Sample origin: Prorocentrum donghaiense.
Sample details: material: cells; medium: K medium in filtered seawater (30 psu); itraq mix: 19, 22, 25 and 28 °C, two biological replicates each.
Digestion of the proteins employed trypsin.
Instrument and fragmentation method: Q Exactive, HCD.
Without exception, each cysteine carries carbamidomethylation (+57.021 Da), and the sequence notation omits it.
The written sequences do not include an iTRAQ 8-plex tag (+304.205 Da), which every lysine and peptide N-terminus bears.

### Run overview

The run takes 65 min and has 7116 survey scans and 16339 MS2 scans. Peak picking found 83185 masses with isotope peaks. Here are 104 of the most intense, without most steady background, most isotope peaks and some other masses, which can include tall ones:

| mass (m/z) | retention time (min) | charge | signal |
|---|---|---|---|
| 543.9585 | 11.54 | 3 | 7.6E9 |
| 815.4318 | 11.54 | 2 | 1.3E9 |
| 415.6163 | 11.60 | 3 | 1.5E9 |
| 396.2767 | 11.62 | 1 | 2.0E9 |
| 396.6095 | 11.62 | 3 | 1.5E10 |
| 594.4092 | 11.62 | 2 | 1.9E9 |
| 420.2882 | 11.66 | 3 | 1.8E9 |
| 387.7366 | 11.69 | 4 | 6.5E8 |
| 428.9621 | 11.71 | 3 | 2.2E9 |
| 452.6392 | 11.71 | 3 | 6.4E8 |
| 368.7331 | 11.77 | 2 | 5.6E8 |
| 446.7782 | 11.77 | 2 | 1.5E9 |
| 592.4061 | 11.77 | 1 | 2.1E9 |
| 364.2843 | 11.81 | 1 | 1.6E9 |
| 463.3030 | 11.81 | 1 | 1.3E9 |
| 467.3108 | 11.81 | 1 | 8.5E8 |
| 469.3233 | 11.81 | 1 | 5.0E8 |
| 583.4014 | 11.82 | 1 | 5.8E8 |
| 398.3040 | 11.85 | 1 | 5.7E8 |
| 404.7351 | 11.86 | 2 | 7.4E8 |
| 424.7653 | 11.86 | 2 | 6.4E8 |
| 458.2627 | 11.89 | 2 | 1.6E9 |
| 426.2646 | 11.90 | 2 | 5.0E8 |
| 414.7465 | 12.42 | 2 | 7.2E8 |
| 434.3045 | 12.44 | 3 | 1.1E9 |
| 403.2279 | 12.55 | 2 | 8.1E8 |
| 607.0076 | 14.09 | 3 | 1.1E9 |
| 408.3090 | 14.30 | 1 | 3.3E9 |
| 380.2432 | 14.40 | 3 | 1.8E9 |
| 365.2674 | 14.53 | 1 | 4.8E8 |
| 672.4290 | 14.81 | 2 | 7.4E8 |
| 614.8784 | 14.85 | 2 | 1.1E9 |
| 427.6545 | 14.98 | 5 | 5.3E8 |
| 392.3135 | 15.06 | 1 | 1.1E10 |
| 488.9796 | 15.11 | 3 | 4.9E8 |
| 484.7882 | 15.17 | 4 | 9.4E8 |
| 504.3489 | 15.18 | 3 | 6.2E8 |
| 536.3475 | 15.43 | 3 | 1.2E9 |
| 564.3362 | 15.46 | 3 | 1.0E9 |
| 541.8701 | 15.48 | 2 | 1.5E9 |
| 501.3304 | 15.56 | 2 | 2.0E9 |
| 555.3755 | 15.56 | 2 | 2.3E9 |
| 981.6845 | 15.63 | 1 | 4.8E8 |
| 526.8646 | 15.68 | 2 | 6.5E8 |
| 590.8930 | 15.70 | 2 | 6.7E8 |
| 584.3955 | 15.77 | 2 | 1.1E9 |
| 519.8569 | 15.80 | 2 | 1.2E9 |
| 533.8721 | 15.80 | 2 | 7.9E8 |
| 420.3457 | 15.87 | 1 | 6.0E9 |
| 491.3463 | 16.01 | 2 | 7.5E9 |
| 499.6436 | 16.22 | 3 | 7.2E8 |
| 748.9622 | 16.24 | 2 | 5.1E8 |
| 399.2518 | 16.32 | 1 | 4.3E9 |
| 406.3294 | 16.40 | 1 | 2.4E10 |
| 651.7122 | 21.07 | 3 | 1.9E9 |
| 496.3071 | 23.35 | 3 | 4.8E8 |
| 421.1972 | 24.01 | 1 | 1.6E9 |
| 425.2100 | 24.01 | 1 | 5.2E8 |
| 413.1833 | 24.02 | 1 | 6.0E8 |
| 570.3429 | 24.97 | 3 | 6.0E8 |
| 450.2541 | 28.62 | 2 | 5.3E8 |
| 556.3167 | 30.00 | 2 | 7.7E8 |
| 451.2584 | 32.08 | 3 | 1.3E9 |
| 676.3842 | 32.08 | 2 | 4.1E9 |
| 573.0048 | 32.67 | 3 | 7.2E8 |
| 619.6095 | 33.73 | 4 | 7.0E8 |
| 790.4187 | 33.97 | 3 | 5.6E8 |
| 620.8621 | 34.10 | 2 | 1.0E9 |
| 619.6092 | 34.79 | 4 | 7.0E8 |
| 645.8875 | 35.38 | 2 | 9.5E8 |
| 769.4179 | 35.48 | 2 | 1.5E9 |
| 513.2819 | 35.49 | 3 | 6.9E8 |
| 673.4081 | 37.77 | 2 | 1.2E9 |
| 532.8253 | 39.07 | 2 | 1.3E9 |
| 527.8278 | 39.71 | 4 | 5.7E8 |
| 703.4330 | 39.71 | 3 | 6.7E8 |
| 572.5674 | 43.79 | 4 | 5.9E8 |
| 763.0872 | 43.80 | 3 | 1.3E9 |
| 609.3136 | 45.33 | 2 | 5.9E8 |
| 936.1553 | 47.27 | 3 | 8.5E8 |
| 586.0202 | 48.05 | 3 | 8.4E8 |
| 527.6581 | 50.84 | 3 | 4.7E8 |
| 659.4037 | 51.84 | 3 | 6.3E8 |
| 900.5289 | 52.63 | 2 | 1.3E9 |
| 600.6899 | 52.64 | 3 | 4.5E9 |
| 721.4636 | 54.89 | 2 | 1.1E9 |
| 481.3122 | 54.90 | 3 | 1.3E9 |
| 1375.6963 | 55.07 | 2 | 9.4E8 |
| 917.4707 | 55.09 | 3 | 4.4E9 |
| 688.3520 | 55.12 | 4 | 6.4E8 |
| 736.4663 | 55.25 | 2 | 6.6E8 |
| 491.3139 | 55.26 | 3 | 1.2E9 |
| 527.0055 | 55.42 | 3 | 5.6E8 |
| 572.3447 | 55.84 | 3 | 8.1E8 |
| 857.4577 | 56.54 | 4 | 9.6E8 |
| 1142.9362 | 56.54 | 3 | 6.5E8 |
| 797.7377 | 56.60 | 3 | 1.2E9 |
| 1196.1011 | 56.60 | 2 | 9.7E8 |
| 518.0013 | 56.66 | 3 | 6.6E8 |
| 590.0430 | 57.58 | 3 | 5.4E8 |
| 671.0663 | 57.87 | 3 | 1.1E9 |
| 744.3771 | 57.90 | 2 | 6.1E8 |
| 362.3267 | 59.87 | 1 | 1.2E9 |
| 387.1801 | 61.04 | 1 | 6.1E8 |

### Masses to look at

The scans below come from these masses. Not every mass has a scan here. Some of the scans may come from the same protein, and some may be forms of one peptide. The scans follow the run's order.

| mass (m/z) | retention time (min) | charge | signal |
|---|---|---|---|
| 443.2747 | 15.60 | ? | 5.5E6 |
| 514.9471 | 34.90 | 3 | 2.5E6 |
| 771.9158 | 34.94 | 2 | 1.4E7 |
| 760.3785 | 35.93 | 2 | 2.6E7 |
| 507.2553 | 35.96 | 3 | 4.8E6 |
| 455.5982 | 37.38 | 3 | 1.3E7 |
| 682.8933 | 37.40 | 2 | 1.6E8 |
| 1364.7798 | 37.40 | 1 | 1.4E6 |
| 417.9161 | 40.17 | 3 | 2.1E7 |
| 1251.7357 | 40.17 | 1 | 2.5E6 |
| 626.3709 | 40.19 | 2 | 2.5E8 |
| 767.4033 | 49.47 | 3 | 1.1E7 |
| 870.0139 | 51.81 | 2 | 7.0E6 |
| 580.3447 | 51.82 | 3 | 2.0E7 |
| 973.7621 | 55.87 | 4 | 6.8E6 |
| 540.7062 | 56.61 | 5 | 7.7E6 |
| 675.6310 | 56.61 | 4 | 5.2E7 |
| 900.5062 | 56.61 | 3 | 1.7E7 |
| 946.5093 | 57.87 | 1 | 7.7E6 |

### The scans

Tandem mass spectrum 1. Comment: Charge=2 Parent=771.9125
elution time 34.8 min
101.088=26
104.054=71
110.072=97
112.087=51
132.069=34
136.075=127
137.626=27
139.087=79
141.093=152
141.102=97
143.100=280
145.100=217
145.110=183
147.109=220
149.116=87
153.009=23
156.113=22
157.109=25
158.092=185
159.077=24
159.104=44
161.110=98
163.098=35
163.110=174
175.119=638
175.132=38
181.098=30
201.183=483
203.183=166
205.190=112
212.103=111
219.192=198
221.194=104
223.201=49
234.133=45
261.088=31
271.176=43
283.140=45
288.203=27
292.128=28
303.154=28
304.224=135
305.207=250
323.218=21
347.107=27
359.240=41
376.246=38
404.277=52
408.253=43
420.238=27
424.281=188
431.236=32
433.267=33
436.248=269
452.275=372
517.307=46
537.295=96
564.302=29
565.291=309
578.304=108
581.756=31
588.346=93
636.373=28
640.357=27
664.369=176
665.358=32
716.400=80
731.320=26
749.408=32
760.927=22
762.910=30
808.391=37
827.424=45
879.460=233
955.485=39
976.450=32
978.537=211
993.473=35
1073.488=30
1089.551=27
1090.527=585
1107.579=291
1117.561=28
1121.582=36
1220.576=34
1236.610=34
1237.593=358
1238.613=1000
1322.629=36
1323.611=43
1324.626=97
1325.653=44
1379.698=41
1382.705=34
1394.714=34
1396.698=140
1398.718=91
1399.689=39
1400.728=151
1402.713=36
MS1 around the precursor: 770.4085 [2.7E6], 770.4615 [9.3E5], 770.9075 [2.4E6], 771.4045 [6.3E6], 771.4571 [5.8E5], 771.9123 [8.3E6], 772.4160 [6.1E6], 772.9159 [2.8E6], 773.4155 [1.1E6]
Interpreted peaks: 175.119 is y1; 288.203 is y2; 359.240 is y3; 517.307 is y5; 588.346 is y6; 716.400 is y7; 879.460 is y8; 978.537 is y9; 1107.579 is y10; 436.248 is b1; 565.291 is b2; 664.369 is b3; 827.424 is b4; 955.485 is b5; 157.109 is y1-H2O; 158.092 is y1-NH3; 271.176 is y2-NH3; 431.236 is y8-H2O^2+; 1238.613 is b9-NH3; 408.253 is a1; 537.295 is a2; 636.373 is a3; 762.910 is p-H2O^2+; 104.054 is immonium M; 112.087 is immonium R-NH3; 136.075 is immonium Y
Candidate: MEVYQAGTALR
Estimated confidence: 99%
Next best: nothing close
Protein: Uncharacterized protein (PCOR1329_LOCUS1197, A0ABN9PA80, Prorocentrum cordatum)

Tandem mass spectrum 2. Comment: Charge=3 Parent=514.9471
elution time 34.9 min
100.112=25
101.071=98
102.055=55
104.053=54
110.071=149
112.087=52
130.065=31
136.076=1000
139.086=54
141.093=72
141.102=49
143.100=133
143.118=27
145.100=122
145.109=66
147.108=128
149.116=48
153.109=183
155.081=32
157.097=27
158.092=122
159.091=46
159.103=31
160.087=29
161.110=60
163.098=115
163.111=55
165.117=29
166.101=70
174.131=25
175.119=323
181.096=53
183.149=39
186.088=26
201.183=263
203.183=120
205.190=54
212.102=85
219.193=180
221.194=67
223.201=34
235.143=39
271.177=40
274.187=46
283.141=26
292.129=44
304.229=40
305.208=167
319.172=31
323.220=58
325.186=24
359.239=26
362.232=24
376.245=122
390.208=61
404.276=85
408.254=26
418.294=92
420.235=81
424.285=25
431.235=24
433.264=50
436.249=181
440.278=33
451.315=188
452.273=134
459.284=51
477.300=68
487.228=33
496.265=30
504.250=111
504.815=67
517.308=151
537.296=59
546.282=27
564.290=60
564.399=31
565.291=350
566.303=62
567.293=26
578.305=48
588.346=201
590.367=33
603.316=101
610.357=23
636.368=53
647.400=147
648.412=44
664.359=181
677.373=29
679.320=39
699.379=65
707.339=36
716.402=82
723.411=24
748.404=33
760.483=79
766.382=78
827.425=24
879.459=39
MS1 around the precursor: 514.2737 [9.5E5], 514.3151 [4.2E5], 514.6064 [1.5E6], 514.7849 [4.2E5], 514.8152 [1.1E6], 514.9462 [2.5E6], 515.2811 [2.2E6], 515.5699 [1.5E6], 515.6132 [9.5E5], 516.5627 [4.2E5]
The same neutral mass as scan 1, in a different charge state and at about the same time. The peaks in common include scan 1's b3, b4, y1, y3, y5, y6, y7 and y8.
Interpreted peaks: 175.119 is y1; 359.239 is y3; 517.308 is y5; 588.346 is y6; 716.402 is y7; 879.459 is y8; 436.249 is b1; 565.291 is b2; 664.359 is b3; 827.425 is b4; 158.092 is y1-NH3; 271.177 is y2-NH3; 699.379 is y7-NH3; 431.235 is y8-H2O^2+; 408.254 is a1; 537.296 is a2; 636.368 is a3; 101.071 is immonium Q; 102.055 is immonium E; 104.053 is immonium M; 112.087 is immonium R-NH3; 136.076 is immonium Y
Candidate: MEVYQAGTALR
Estimated confidence: 99%
Next best: nothing close
Protein: Uncharacterized protein (PCOR1329_LOCUS1197, A0ABN9PA80, Prorocentrum cordatum)

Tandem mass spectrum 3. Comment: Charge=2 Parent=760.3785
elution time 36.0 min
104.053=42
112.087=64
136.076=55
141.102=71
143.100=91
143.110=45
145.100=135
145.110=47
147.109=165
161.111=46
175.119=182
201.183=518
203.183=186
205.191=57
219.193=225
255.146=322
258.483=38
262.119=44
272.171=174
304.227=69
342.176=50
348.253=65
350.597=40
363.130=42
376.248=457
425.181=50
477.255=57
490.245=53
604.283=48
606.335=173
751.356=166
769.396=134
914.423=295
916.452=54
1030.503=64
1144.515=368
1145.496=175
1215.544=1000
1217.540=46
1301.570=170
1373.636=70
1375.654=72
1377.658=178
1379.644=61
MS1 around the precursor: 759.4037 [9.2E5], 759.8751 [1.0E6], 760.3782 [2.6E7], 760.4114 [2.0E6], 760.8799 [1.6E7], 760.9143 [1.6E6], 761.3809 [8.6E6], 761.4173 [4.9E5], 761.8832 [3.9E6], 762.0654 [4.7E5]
Interpreted peaks: 175.119 is y1; 272.171 is y2; 490.245 is y4; 604.283 is y5; 751.356 is y6; 914.423 is y7; 1144.515 is y9; 376.248 is b1; 606.335 is b3; 769.396 is b4; 1030.503 is b6; 255.146 is y2-NH3; 342.176 is y3-NH3; 348.253 is a1; 262.119 is internal FN; 425.181 is internal YFN; 104.053 is immonium M; 112.087 is immonium R-NH3; 136.076 is immonium Y
Candidate: ATEYFNMSPR
Estimated confidence: 98%
Next best: nothing close
Protein: Fanconi-associated nuclease (PCOR1329_LOCUS79465, A0ABN9XSQ4, Prorocentrum cordatum)

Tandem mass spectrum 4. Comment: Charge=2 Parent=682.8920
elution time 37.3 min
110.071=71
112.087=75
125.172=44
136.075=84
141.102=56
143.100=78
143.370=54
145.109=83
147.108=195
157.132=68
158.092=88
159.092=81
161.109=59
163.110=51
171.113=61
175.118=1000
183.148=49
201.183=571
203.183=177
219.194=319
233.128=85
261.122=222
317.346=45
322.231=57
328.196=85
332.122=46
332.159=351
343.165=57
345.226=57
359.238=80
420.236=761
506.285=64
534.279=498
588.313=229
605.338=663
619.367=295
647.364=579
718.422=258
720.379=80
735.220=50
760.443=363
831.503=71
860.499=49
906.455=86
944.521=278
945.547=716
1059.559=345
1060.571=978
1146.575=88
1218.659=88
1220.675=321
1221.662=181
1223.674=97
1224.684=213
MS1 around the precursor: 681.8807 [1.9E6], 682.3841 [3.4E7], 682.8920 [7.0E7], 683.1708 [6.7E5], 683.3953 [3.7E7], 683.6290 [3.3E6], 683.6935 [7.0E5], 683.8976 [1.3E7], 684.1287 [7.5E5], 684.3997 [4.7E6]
Interpreted peaks: 175.118 is y1; 345.226 is y3; 605.338 is y5; 718.422 is y6; 831.503 is y7; 945.547 is y8; 420.236 is b1; 534.279 is b2; 647.364 is b3; 760.443 is b4; 158.092 is y1-NH3; 328.196 is y3-NH3; 588.313 is y5-NH3; 506.285 is a2; 619.367 is a3; 171.113 is internal AV; 233.128 is internal PY-CO; 261.122 is internal PY; 332.159 is internal PYA; 112.087 is immonium R-NH3; 136.075 is immonium Y
Candidate: DNIIPYAVR
Estimated confidence: 90%
Next best: nothing close
Protein: Uncharacterized protein (PCOR1329_LOCUS37754, A0ABN9TCU3, Prorocentrum cordatum)

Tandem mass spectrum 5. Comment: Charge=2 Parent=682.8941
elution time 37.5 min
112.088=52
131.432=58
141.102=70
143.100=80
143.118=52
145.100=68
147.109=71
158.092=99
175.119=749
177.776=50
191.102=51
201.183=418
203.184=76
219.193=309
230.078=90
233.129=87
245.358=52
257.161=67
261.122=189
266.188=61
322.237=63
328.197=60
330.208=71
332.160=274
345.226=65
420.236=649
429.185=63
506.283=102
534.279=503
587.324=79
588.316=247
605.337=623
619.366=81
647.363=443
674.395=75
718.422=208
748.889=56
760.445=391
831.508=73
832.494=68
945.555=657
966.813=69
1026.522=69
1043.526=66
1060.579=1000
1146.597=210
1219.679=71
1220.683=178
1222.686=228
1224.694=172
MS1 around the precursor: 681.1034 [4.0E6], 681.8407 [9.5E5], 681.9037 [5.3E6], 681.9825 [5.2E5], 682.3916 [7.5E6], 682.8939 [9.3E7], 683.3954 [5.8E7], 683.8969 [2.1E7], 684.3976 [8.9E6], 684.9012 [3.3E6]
The same precursor as scan 4 and at about the same time. Shared peaks include that scan's b3, b4, y1, y3, y5, y6, y7 and y8.
Interpreted peaks: 175.119 is y1; 345.226 is y3; 605.337 is y5; 718.422 is y6; 831.508 is y7; 945.555 is y8; 420.236 is b1; 534.279 is b2; 647.363 is b3; 760.445 is b4; 158.092 is y1-NH3; 257.161 is y2-NH3; 328.197 is y3-NH3; 588.316 is y5-NH3; 506.283 is a2; 619.366 is a3; 233.129 is internal PY-CO; 261.122 is internal PY; 332.160 is internal PYA; 112.088 is immonium R-NH3
Candidate: DNIIPYAVR
Estimated confidence: 95%
Next best: nothing close
Protein: Uncharacterized protein (PCOR1329_LOCUS37754, A0ABN9TCU3, Prorocentrum cordatum)

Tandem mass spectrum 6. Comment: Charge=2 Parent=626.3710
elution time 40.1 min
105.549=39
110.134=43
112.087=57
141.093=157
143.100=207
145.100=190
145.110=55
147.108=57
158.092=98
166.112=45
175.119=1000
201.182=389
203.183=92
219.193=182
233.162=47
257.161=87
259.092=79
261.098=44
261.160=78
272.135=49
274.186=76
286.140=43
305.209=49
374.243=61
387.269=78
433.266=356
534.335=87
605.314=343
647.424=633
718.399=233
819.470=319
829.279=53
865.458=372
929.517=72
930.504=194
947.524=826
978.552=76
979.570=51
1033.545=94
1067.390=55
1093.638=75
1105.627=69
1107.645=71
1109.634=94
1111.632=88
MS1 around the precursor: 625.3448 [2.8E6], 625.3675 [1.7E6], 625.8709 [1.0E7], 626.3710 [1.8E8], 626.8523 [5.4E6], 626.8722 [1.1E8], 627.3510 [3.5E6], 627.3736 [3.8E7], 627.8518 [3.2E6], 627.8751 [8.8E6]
Interpreted peaks: 175.119 is y1; 274.186 is y2; 387.269 is y3; 534.335 is y4; 647.424 is y5; 819.470 is y7; 433.266 is b1; 605.314 is b3; 718.399 is b4; 865.458 is b5; 978.552 is b6; 158.092 is y1-NH3; 257.161 is y2-NH3; 233.162 is internal LF-CO; 261.160 is internal LF; 286.140 is internal GDL; 374.243 is internal LFL; 112.087 is immonium R-NH3; 305.209 is whole tag
Candidate: QGDLFLVR
Estimated confidence: 99%
Next best: nothing close
Protein: Uncharacterized protein (PCOR1329_LOCUS71602, A0ABN9WXZ5, Prorocentrum cordatum)

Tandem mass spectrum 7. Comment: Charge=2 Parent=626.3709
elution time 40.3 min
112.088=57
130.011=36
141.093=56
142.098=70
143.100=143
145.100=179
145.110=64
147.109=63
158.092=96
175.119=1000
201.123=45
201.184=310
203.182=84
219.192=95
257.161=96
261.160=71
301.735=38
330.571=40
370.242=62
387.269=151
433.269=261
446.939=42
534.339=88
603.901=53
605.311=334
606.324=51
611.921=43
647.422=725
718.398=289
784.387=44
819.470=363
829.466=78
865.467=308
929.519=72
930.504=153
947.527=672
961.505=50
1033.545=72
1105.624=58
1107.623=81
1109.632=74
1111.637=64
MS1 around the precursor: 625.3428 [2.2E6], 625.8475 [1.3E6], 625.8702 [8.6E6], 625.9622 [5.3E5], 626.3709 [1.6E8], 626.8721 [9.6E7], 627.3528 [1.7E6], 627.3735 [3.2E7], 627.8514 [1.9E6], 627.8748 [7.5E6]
Same precursor as scan 6 and at about the same time. The peaks in common include that scan's b3, b4, b5, y1, y3, y4, y5 and y7.
Interpreted peaks: 175.119 is y1; 387.269 is y3; 534.339 is y4; 647.422 is y5; 819.470 is y7; 433.269 is b1; 605.311 is b3; 718.398 is b4; 865.467 is b5; 158.092 is y1-NH3; 257.161 is y2-NH3; 370.242 is y3-NH3; 261.160 is internal LF; 112.088 is immonium R-NH3
Candidate: QGDLFLVR
Estimated confidence: 98%
Next best: nothing close
Protein: Uncharacterized protein (PCOR1329_LOCUS71602, A0ABN9WXZ5, Prorocentrum cordatum)

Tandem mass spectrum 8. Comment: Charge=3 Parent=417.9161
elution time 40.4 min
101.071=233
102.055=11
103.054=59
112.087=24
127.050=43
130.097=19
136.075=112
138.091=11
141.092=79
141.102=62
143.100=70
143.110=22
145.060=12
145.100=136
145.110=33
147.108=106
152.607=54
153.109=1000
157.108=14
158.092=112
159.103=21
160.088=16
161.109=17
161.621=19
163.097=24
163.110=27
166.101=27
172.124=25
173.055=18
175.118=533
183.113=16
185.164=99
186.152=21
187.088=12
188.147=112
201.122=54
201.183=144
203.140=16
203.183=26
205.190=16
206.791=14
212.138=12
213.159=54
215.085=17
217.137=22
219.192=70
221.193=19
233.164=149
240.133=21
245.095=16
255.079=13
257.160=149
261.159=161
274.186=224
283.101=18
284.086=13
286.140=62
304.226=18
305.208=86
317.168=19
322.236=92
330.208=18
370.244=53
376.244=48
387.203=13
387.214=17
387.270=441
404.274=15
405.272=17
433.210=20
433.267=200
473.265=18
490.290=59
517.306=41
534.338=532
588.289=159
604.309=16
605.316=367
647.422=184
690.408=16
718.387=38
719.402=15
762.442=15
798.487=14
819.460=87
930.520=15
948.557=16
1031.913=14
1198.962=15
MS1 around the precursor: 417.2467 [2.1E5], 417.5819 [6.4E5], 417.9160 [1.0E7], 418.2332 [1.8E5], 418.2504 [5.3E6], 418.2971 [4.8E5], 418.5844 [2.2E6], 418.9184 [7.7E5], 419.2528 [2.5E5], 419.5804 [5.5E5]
The same neutral mass as scan 7, in a different charge state and at about the same time. Recurring here: that scan's b1, b3, y1, y3, y4, y5 and y7.
Interpreted peaks: 175.118 is y1; 274.186 is y2; 387.270 is y3; 534.338 is y4; 647.422 is y5; 762.442 is y6; 819.460 is y7; 433.267 is b1; 490.290 is b2; 605.316 is b3; 157.108 is y1-H2O; 158.092 is y1-NH3; 257.160 is y2-NH3; 370.244 is y3-NH3; 517.306 is y4-NH3; 473.265 is b2-NH3; 588.289 is b3-NH3; 405.272 is a1; 145.060 is internal GD-CO; 173.055 is internal GD; 185.164 is internal LV-CO; 213.159 is internal LV; 233.164 is internal LF-CO; 261.159 is internal LF; 286.140 is internal GDL; 101.071 is immonium Q; 112.087 is immonium R-NH3
Candidate: QGDLFLVR
Estimated confidence: 99%
Next best: nothing close
Protein: Uncharacterized protein (PCOR1329_LOCUS71602, A0ABN9WXZ5, Prorocentrum cordatum)

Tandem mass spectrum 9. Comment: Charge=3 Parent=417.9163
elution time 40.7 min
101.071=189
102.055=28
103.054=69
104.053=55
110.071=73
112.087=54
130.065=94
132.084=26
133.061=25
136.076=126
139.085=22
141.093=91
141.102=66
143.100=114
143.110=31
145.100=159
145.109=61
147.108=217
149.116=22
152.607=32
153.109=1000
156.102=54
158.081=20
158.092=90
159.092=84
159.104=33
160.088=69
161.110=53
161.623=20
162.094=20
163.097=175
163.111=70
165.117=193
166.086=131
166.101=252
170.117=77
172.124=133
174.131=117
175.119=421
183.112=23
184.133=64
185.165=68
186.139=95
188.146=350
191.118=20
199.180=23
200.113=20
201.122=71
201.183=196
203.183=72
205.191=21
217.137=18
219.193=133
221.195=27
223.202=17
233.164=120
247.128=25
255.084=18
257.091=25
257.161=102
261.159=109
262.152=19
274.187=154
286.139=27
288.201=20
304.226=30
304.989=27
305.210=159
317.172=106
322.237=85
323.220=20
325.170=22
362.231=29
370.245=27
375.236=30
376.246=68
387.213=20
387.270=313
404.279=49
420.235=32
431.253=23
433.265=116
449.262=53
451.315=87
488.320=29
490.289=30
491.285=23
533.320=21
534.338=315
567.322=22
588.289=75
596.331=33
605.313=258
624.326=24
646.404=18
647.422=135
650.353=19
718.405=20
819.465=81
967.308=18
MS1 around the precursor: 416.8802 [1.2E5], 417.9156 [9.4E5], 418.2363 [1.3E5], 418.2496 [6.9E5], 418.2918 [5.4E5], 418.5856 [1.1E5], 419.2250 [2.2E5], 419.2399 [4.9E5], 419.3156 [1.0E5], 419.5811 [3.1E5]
Same neutral mass as scan 7, in a different charge state and at about the same time. Recurring here: that scan's b1, b3, b4, y1, y3, y4, y5 and y7.
Interpreted peaks: 175.119 is y1; 274.187 is y2; 387.270 is y3; 534.338 is y4; 647.422 is y5; 819.465 is y7; 433.265 is b1; 490.289 is b2; 605.313 is b3; 718.405 is b4; 158.092 is y1-NH3; 257.161 is y2-NH3; 370.245 is y3-NH3; 588.289 is b3-NH3; 286.139 is internal GDL; 101.071 is immonium Q; 112.087 is immonium R-NH3; 305.210 is whole tag
Candidate: QGDLFLVR
Estimated confidence: 99%
Next best: nothing close
Protein: Uncharacterized protein (PCOR1329_LOCUS71602, A0ABN9WXZ5, Prorocentrum cordatum)

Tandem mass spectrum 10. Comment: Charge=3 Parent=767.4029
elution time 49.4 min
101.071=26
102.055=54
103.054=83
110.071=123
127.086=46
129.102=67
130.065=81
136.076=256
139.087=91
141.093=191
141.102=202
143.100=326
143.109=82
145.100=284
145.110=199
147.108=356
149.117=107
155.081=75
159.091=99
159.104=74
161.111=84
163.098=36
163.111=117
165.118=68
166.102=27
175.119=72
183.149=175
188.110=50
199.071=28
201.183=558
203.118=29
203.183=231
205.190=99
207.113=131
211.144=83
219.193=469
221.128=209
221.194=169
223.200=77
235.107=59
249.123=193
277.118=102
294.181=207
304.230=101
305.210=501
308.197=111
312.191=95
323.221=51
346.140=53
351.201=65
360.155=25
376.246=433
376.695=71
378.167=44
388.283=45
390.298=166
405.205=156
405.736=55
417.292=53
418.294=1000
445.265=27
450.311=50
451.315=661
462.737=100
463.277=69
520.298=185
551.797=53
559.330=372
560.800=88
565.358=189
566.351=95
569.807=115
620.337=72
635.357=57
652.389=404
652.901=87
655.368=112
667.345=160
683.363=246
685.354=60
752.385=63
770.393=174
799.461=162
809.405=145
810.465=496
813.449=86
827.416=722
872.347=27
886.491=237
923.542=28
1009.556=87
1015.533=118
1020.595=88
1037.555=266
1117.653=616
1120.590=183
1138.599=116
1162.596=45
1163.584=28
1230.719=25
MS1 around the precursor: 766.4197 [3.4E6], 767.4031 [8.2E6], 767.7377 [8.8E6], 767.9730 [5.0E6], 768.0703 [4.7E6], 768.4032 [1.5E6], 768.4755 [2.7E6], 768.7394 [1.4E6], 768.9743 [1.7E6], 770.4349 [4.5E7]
Interpreted peaks: 451.315 is y1; 565.358 is y2; 652.389 is y3; 799.461 is y4; 886.491 is y5; 1015.533 is y6; 1162.596 is y7; 376.246 is b1; 463.277 is b2; 520.298 is b3; 683.363 is b4; 770.393 is b5; 827.416 is b6; 1037.555 is b8; 1138.599 is b9; 635.357 is y3-NH3; 445.265 is b2-H2O; 752.385 is b5-H2O; 809.405 is b6-H2O; 1120.590 is b9-H2O; 655.368 is a4; 1009.556 is a8; 294.181 is internal PLT-H2O; 312.191 is internal PLT; 102.055 is immonium E; 136.076 is immonium Y; 305.210 is whole tag
Candidate: ASGYSGPLTFESFSNK
Estimated confidence: 99%
Next best: nothing close
Protein: Xylose isomerase-like TIM barrel domain-containing protein (PCOR1329_LOCUS19450, A0ABN9RC22, Prorocentrum cordatum)

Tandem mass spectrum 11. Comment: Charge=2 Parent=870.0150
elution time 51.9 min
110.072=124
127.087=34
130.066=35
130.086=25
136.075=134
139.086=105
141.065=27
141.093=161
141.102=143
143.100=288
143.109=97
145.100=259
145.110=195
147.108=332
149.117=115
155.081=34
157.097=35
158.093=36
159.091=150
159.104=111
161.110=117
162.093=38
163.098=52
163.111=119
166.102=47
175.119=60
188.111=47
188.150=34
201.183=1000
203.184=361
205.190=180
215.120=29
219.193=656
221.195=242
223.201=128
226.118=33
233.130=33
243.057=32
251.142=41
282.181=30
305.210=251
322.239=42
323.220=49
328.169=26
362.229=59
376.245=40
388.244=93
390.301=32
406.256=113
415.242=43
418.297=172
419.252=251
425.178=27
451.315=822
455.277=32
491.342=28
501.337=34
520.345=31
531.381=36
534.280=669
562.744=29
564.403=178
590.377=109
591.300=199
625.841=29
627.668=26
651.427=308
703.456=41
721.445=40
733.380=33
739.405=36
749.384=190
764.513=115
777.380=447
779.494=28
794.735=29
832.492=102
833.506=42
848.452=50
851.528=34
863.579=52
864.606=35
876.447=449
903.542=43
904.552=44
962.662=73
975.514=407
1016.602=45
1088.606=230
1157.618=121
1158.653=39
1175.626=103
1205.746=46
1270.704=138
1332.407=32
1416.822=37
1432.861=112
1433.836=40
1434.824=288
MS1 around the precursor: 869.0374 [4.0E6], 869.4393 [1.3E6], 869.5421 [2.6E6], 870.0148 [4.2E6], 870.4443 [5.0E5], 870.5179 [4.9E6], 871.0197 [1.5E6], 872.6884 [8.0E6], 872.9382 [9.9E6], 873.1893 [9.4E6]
Interpreted peaks: 451.315 is y1; 564.403 is y2; 651.427 is y3; 764.513 is y4; 863.579 is y5; 962.662 is y6; 1205.746 is y8; 419.252 is b1; 534.280 is b2; 591.300 is b3; 777.380 is b4; 876.447 is b5; 975.514 is b6; 1088.606 is b7; 1175.626 is b8; 1157.618 is b8-H2O; 1270.704 is b9-H2O; 749.384 is a4; 848.452 is a5; 159.091 is immonium W; 305.210 is whole tag
Candidate: NDGWVVISIK
Estimated confidence: 99%
Next best: nothing close
Protein: rRNA 2'-O-methyltransferase fibrillarin (PCOR1329_LOCUS78496, A0ABN9XSI9, Prorocentrum cordatum)

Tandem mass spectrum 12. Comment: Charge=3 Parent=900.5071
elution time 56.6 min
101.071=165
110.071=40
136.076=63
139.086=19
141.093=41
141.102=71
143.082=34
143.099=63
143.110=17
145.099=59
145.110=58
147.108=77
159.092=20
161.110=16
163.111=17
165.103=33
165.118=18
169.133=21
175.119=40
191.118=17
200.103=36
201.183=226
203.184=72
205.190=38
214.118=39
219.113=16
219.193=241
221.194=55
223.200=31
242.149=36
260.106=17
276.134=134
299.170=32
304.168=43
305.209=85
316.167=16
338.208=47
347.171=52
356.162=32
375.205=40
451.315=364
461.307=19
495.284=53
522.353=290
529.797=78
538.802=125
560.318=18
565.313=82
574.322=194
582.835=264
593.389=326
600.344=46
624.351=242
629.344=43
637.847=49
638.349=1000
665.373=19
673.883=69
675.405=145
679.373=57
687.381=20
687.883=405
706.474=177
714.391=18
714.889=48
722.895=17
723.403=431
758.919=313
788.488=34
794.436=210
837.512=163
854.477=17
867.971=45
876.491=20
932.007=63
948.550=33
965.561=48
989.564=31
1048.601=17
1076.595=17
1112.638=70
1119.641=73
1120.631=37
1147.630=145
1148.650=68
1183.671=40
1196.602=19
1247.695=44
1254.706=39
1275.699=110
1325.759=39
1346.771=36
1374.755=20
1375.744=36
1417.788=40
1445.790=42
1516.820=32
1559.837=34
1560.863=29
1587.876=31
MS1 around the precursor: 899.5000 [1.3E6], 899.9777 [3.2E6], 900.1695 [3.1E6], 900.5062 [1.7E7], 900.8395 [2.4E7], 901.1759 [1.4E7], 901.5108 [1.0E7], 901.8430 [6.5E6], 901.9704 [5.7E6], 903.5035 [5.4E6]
Interpreted peaks: 451.315 is y1; 522.353 is y2; 593.389 is y3; 706.474 is y4; 837.512 is y5; 965.561 is y6; 1112.638 is y7; 1183.671 is y8; 1254.706 is y9; 1325.759 is y10; 461.307 is b1; 675.405 is b3; 338.208 is b3^2+; 788.488 is b4; 989.564 is b7; 495.284 is b7^2+; 1076.595 is b8; 538.802 is b8^2+; 1147.630 is b9; 574.322 is b9^2+; 1275.699 is b10; 638.349 is b10^2+; 1374.755 is b11; 687.883 is b11^2+; 1445.790 is b12; 723.403 is b12^2+; 1516.820 is b13; 758.919 is b13^2+; 1587.876 is b14; 794.436 is b14^2+; 867.971 is b15^2+; 932.007 is b16^2+; 948.550 is y6-NH3; 529.797 is b8-H2O^2+; 565.313 is b9-H2O^2+; 629.344 is b10-H2O^2+; 679.373 is b11-NH3^2+; 714.391 is b12-H2O^2+; 714.889 is b12-NH3^2+; 1048.601 is a8; 1119.641 is a9; 1247.695 is a10; 1346.771 is a11; 143.082 is internal AA; 191.118 is internal AF-CO; 200.103 is internal AQ; 214.118 is internal AAA; 219.113 is internal AF; 242.149 is internal VAA; 260.106 is internal QM; 276.134 is internal FQ; 299.170 is internal AQV; 316.167 is internal MLA; 347.171 is internal AFQ; 101.071 is immonium Q; 305.209 is whole tag
Candidate: RVDLSGGSAQVAAAFQMLAAK
Estimated confidence: 99%
Next best: nothing close
Protein: K Homology domain-containing protein (PCOR1329_LOCUS47339, A0ABN9UCL6, Prorocentrum cordatum)

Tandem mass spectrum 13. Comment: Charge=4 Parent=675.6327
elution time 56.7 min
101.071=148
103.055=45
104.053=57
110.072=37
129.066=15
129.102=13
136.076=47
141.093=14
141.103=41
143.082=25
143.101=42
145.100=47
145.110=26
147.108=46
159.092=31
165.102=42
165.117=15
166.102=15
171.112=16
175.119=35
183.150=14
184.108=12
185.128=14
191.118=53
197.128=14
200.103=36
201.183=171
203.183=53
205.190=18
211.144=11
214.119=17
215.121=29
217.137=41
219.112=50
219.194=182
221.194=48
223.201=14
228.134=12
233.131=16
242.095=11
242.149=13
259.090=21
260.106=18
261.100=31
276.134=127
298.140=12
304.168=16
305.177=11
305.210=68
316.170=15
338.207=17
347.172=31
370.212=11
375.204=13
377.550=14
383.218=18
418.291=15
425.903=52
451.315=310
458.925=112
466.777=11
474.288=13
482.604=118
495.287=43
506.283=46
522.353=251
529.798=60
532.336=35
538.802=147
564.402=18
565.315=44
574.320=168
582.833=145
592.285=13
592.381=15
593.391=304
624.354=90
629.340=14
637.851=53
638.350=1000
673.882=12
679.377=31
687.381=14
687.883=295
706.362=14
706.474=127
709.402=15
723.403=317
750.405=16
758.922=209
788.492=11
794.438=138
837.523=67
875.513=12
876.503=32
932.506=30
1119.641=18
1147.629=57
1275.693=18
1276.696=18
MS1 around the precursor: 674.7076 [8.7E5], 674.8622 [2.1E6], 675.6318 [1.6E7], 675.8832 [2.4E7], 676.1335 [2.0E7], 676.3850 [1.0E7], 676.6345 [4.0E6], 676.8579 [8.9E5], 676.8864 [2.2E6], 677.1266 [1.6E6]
The same neutral mass as scan 12, in a different charge state and at about the same time. The peaks in common include that scan's b11^2+, b12^2+, b13^2+, b14^2+, y1, y2, y3 and y4.
Interpreted peaks: 451.315 is y1; 522.353 is y2; 593.391 is y3; 706.474 is y4; 338.207 is b3^2+; 788.492 is b4; 466.777 is b6^2+; 495.287 is b7^2+; 538.802 is b8^2+; 1147.629 is b9; 574.320 is b9^2+; 1275.693 is b10; 638.350 is b10^2+; 687.883 is b11^2+; 723.403 is b12^2+; 758.922 is b13^2+; 794.438 is b14^2+; 529.798 is b8-H2O^2+; 565.315 is b9-H2O^2+; 629.340 is b10-H2O^2+; 679.377 is b11-NH3^2+; 750.405 is b13-NH3^2+; 1119.641 is a9; 143.082 is internal AA; 171.112 is internal VA; 185.128 is internal LA; 191.118 is internal AF-CO; 200.103 is internal AQ; 214.119 is internal AAA; 219.112 is internal AF; 228.134 is internal QV; 242.149 is internal VAA; 260.106 is internal QM; 276.134 is internal FQ; 316.170 is internal MLA; 347.172 is internal AFQ; 101.071 is immonium Q; 104.053 is immonium M; 305.210 is whole tag; 1276.696 is b10 M+1
Candidate: RVDLSGGSAQVAAAFQMLAAK
Estimated confidence: 99%
Next best: nothing close
Protein: K Homology domain-containing protein (PCOR1329_LOCUS47339, A0ABN9UCL6, Prorocentrum cordatum)

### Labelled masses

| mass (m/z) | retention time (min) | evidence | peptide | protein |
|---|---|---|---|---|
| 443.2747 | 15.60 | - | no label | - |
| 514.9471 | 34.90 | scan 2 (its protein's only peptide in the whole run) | MEVYQAGTALR | Uncharacterized protein (A0ABN9PA80) (rests on one peptide) |
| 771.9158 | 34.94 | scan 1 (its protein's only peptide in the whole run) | MEVYQAGTALR | Uncharacterized protein (A0ABN9PA80) (rests on one peptide) |
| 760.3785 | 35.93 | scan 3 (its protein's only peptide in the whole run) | ATEYFNMSPR | Fanconi-associated nuclease (A0ABN9XSQ4) (rests on one peptide) |
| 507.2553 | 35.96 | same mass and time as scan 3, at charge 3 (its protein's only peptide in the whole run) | ATEYFNMSPR | Fanconi-associated nuclease (A0ABN9XSQ4) (rests on one peptide) |
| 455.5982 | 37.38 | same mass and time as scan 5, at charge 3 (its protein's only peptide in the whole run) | DNIIPYAVR | Uncharacterized protein (A0ABN9TCU3) (rests on one peptide) |
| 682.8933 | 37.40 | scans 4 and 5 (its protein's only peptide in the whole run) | DNIIPYAVR | Uncharacterized protein (A0ABN9TCU3) (rests on one peptide) |
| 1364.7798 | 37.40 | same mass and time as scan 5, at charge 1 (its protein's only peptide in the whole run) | DNIIPYAVR | Uncharacterized protein (A0ABN9TCU3) (rests on one peptide) |
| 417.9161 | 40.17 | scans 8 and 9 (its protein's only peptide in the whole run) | QGDLFLVR | Uncharacterized protein (A0ABN9WXZ5) (rests on one peptide) |
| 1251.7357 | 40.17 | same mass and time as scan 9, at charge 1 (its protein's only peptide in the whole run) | QGDLFLVR | Uncharacterized protein (A0ABN9WXZ5) (rests on one peptide) |
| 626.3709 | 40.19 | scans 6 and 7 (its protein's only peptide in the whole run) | QGDLFLVR | Uncharacterized protein (A0ABN9WXZ5) (rests on one peptide) |
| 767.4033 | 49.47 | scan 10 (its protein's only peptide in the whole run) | ASGYSGPLTFESFSNK | Xylose isomerase-like TIM barrel domain-containing protein (A0ABN9RC22) (rests on one peptide) |
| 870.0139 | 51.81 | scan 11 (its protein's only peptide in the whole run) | NDGWVVISIK | rRNA 2'-O-methyltransferase fibrillarin (A0ABN9XSI9) (rests on one peptide) |
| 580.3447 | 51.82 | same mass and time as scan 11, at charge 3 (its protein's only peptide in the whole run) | NDGWVVISIK | rRNA 2'-O-methyltransferase fibrillarin (A0ABN9XSI9) (rests on one peptide) |
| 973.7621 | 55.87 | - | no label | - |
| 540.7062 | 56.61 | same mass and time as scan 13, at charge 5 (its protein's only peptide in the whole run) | RVDLSGGSAQVAAAFQMLAAK | K Homology domain-containing protein (A0ABN9UCL6) (rests on one peptide) |
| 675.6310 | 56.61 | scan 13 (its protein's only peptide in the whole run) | RVDLSGGSAQVAAAFQMLAAK | K Homology domain-containing protein (A0ABN9UCL6) (rests on one peptide) |
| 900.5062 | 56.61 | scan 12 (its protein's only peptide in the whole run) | RVDLSGGSAQVAAAFQMLAAK | K Homology domain-containing protein (A0ABN9UCL6) (rests on one peptide) |
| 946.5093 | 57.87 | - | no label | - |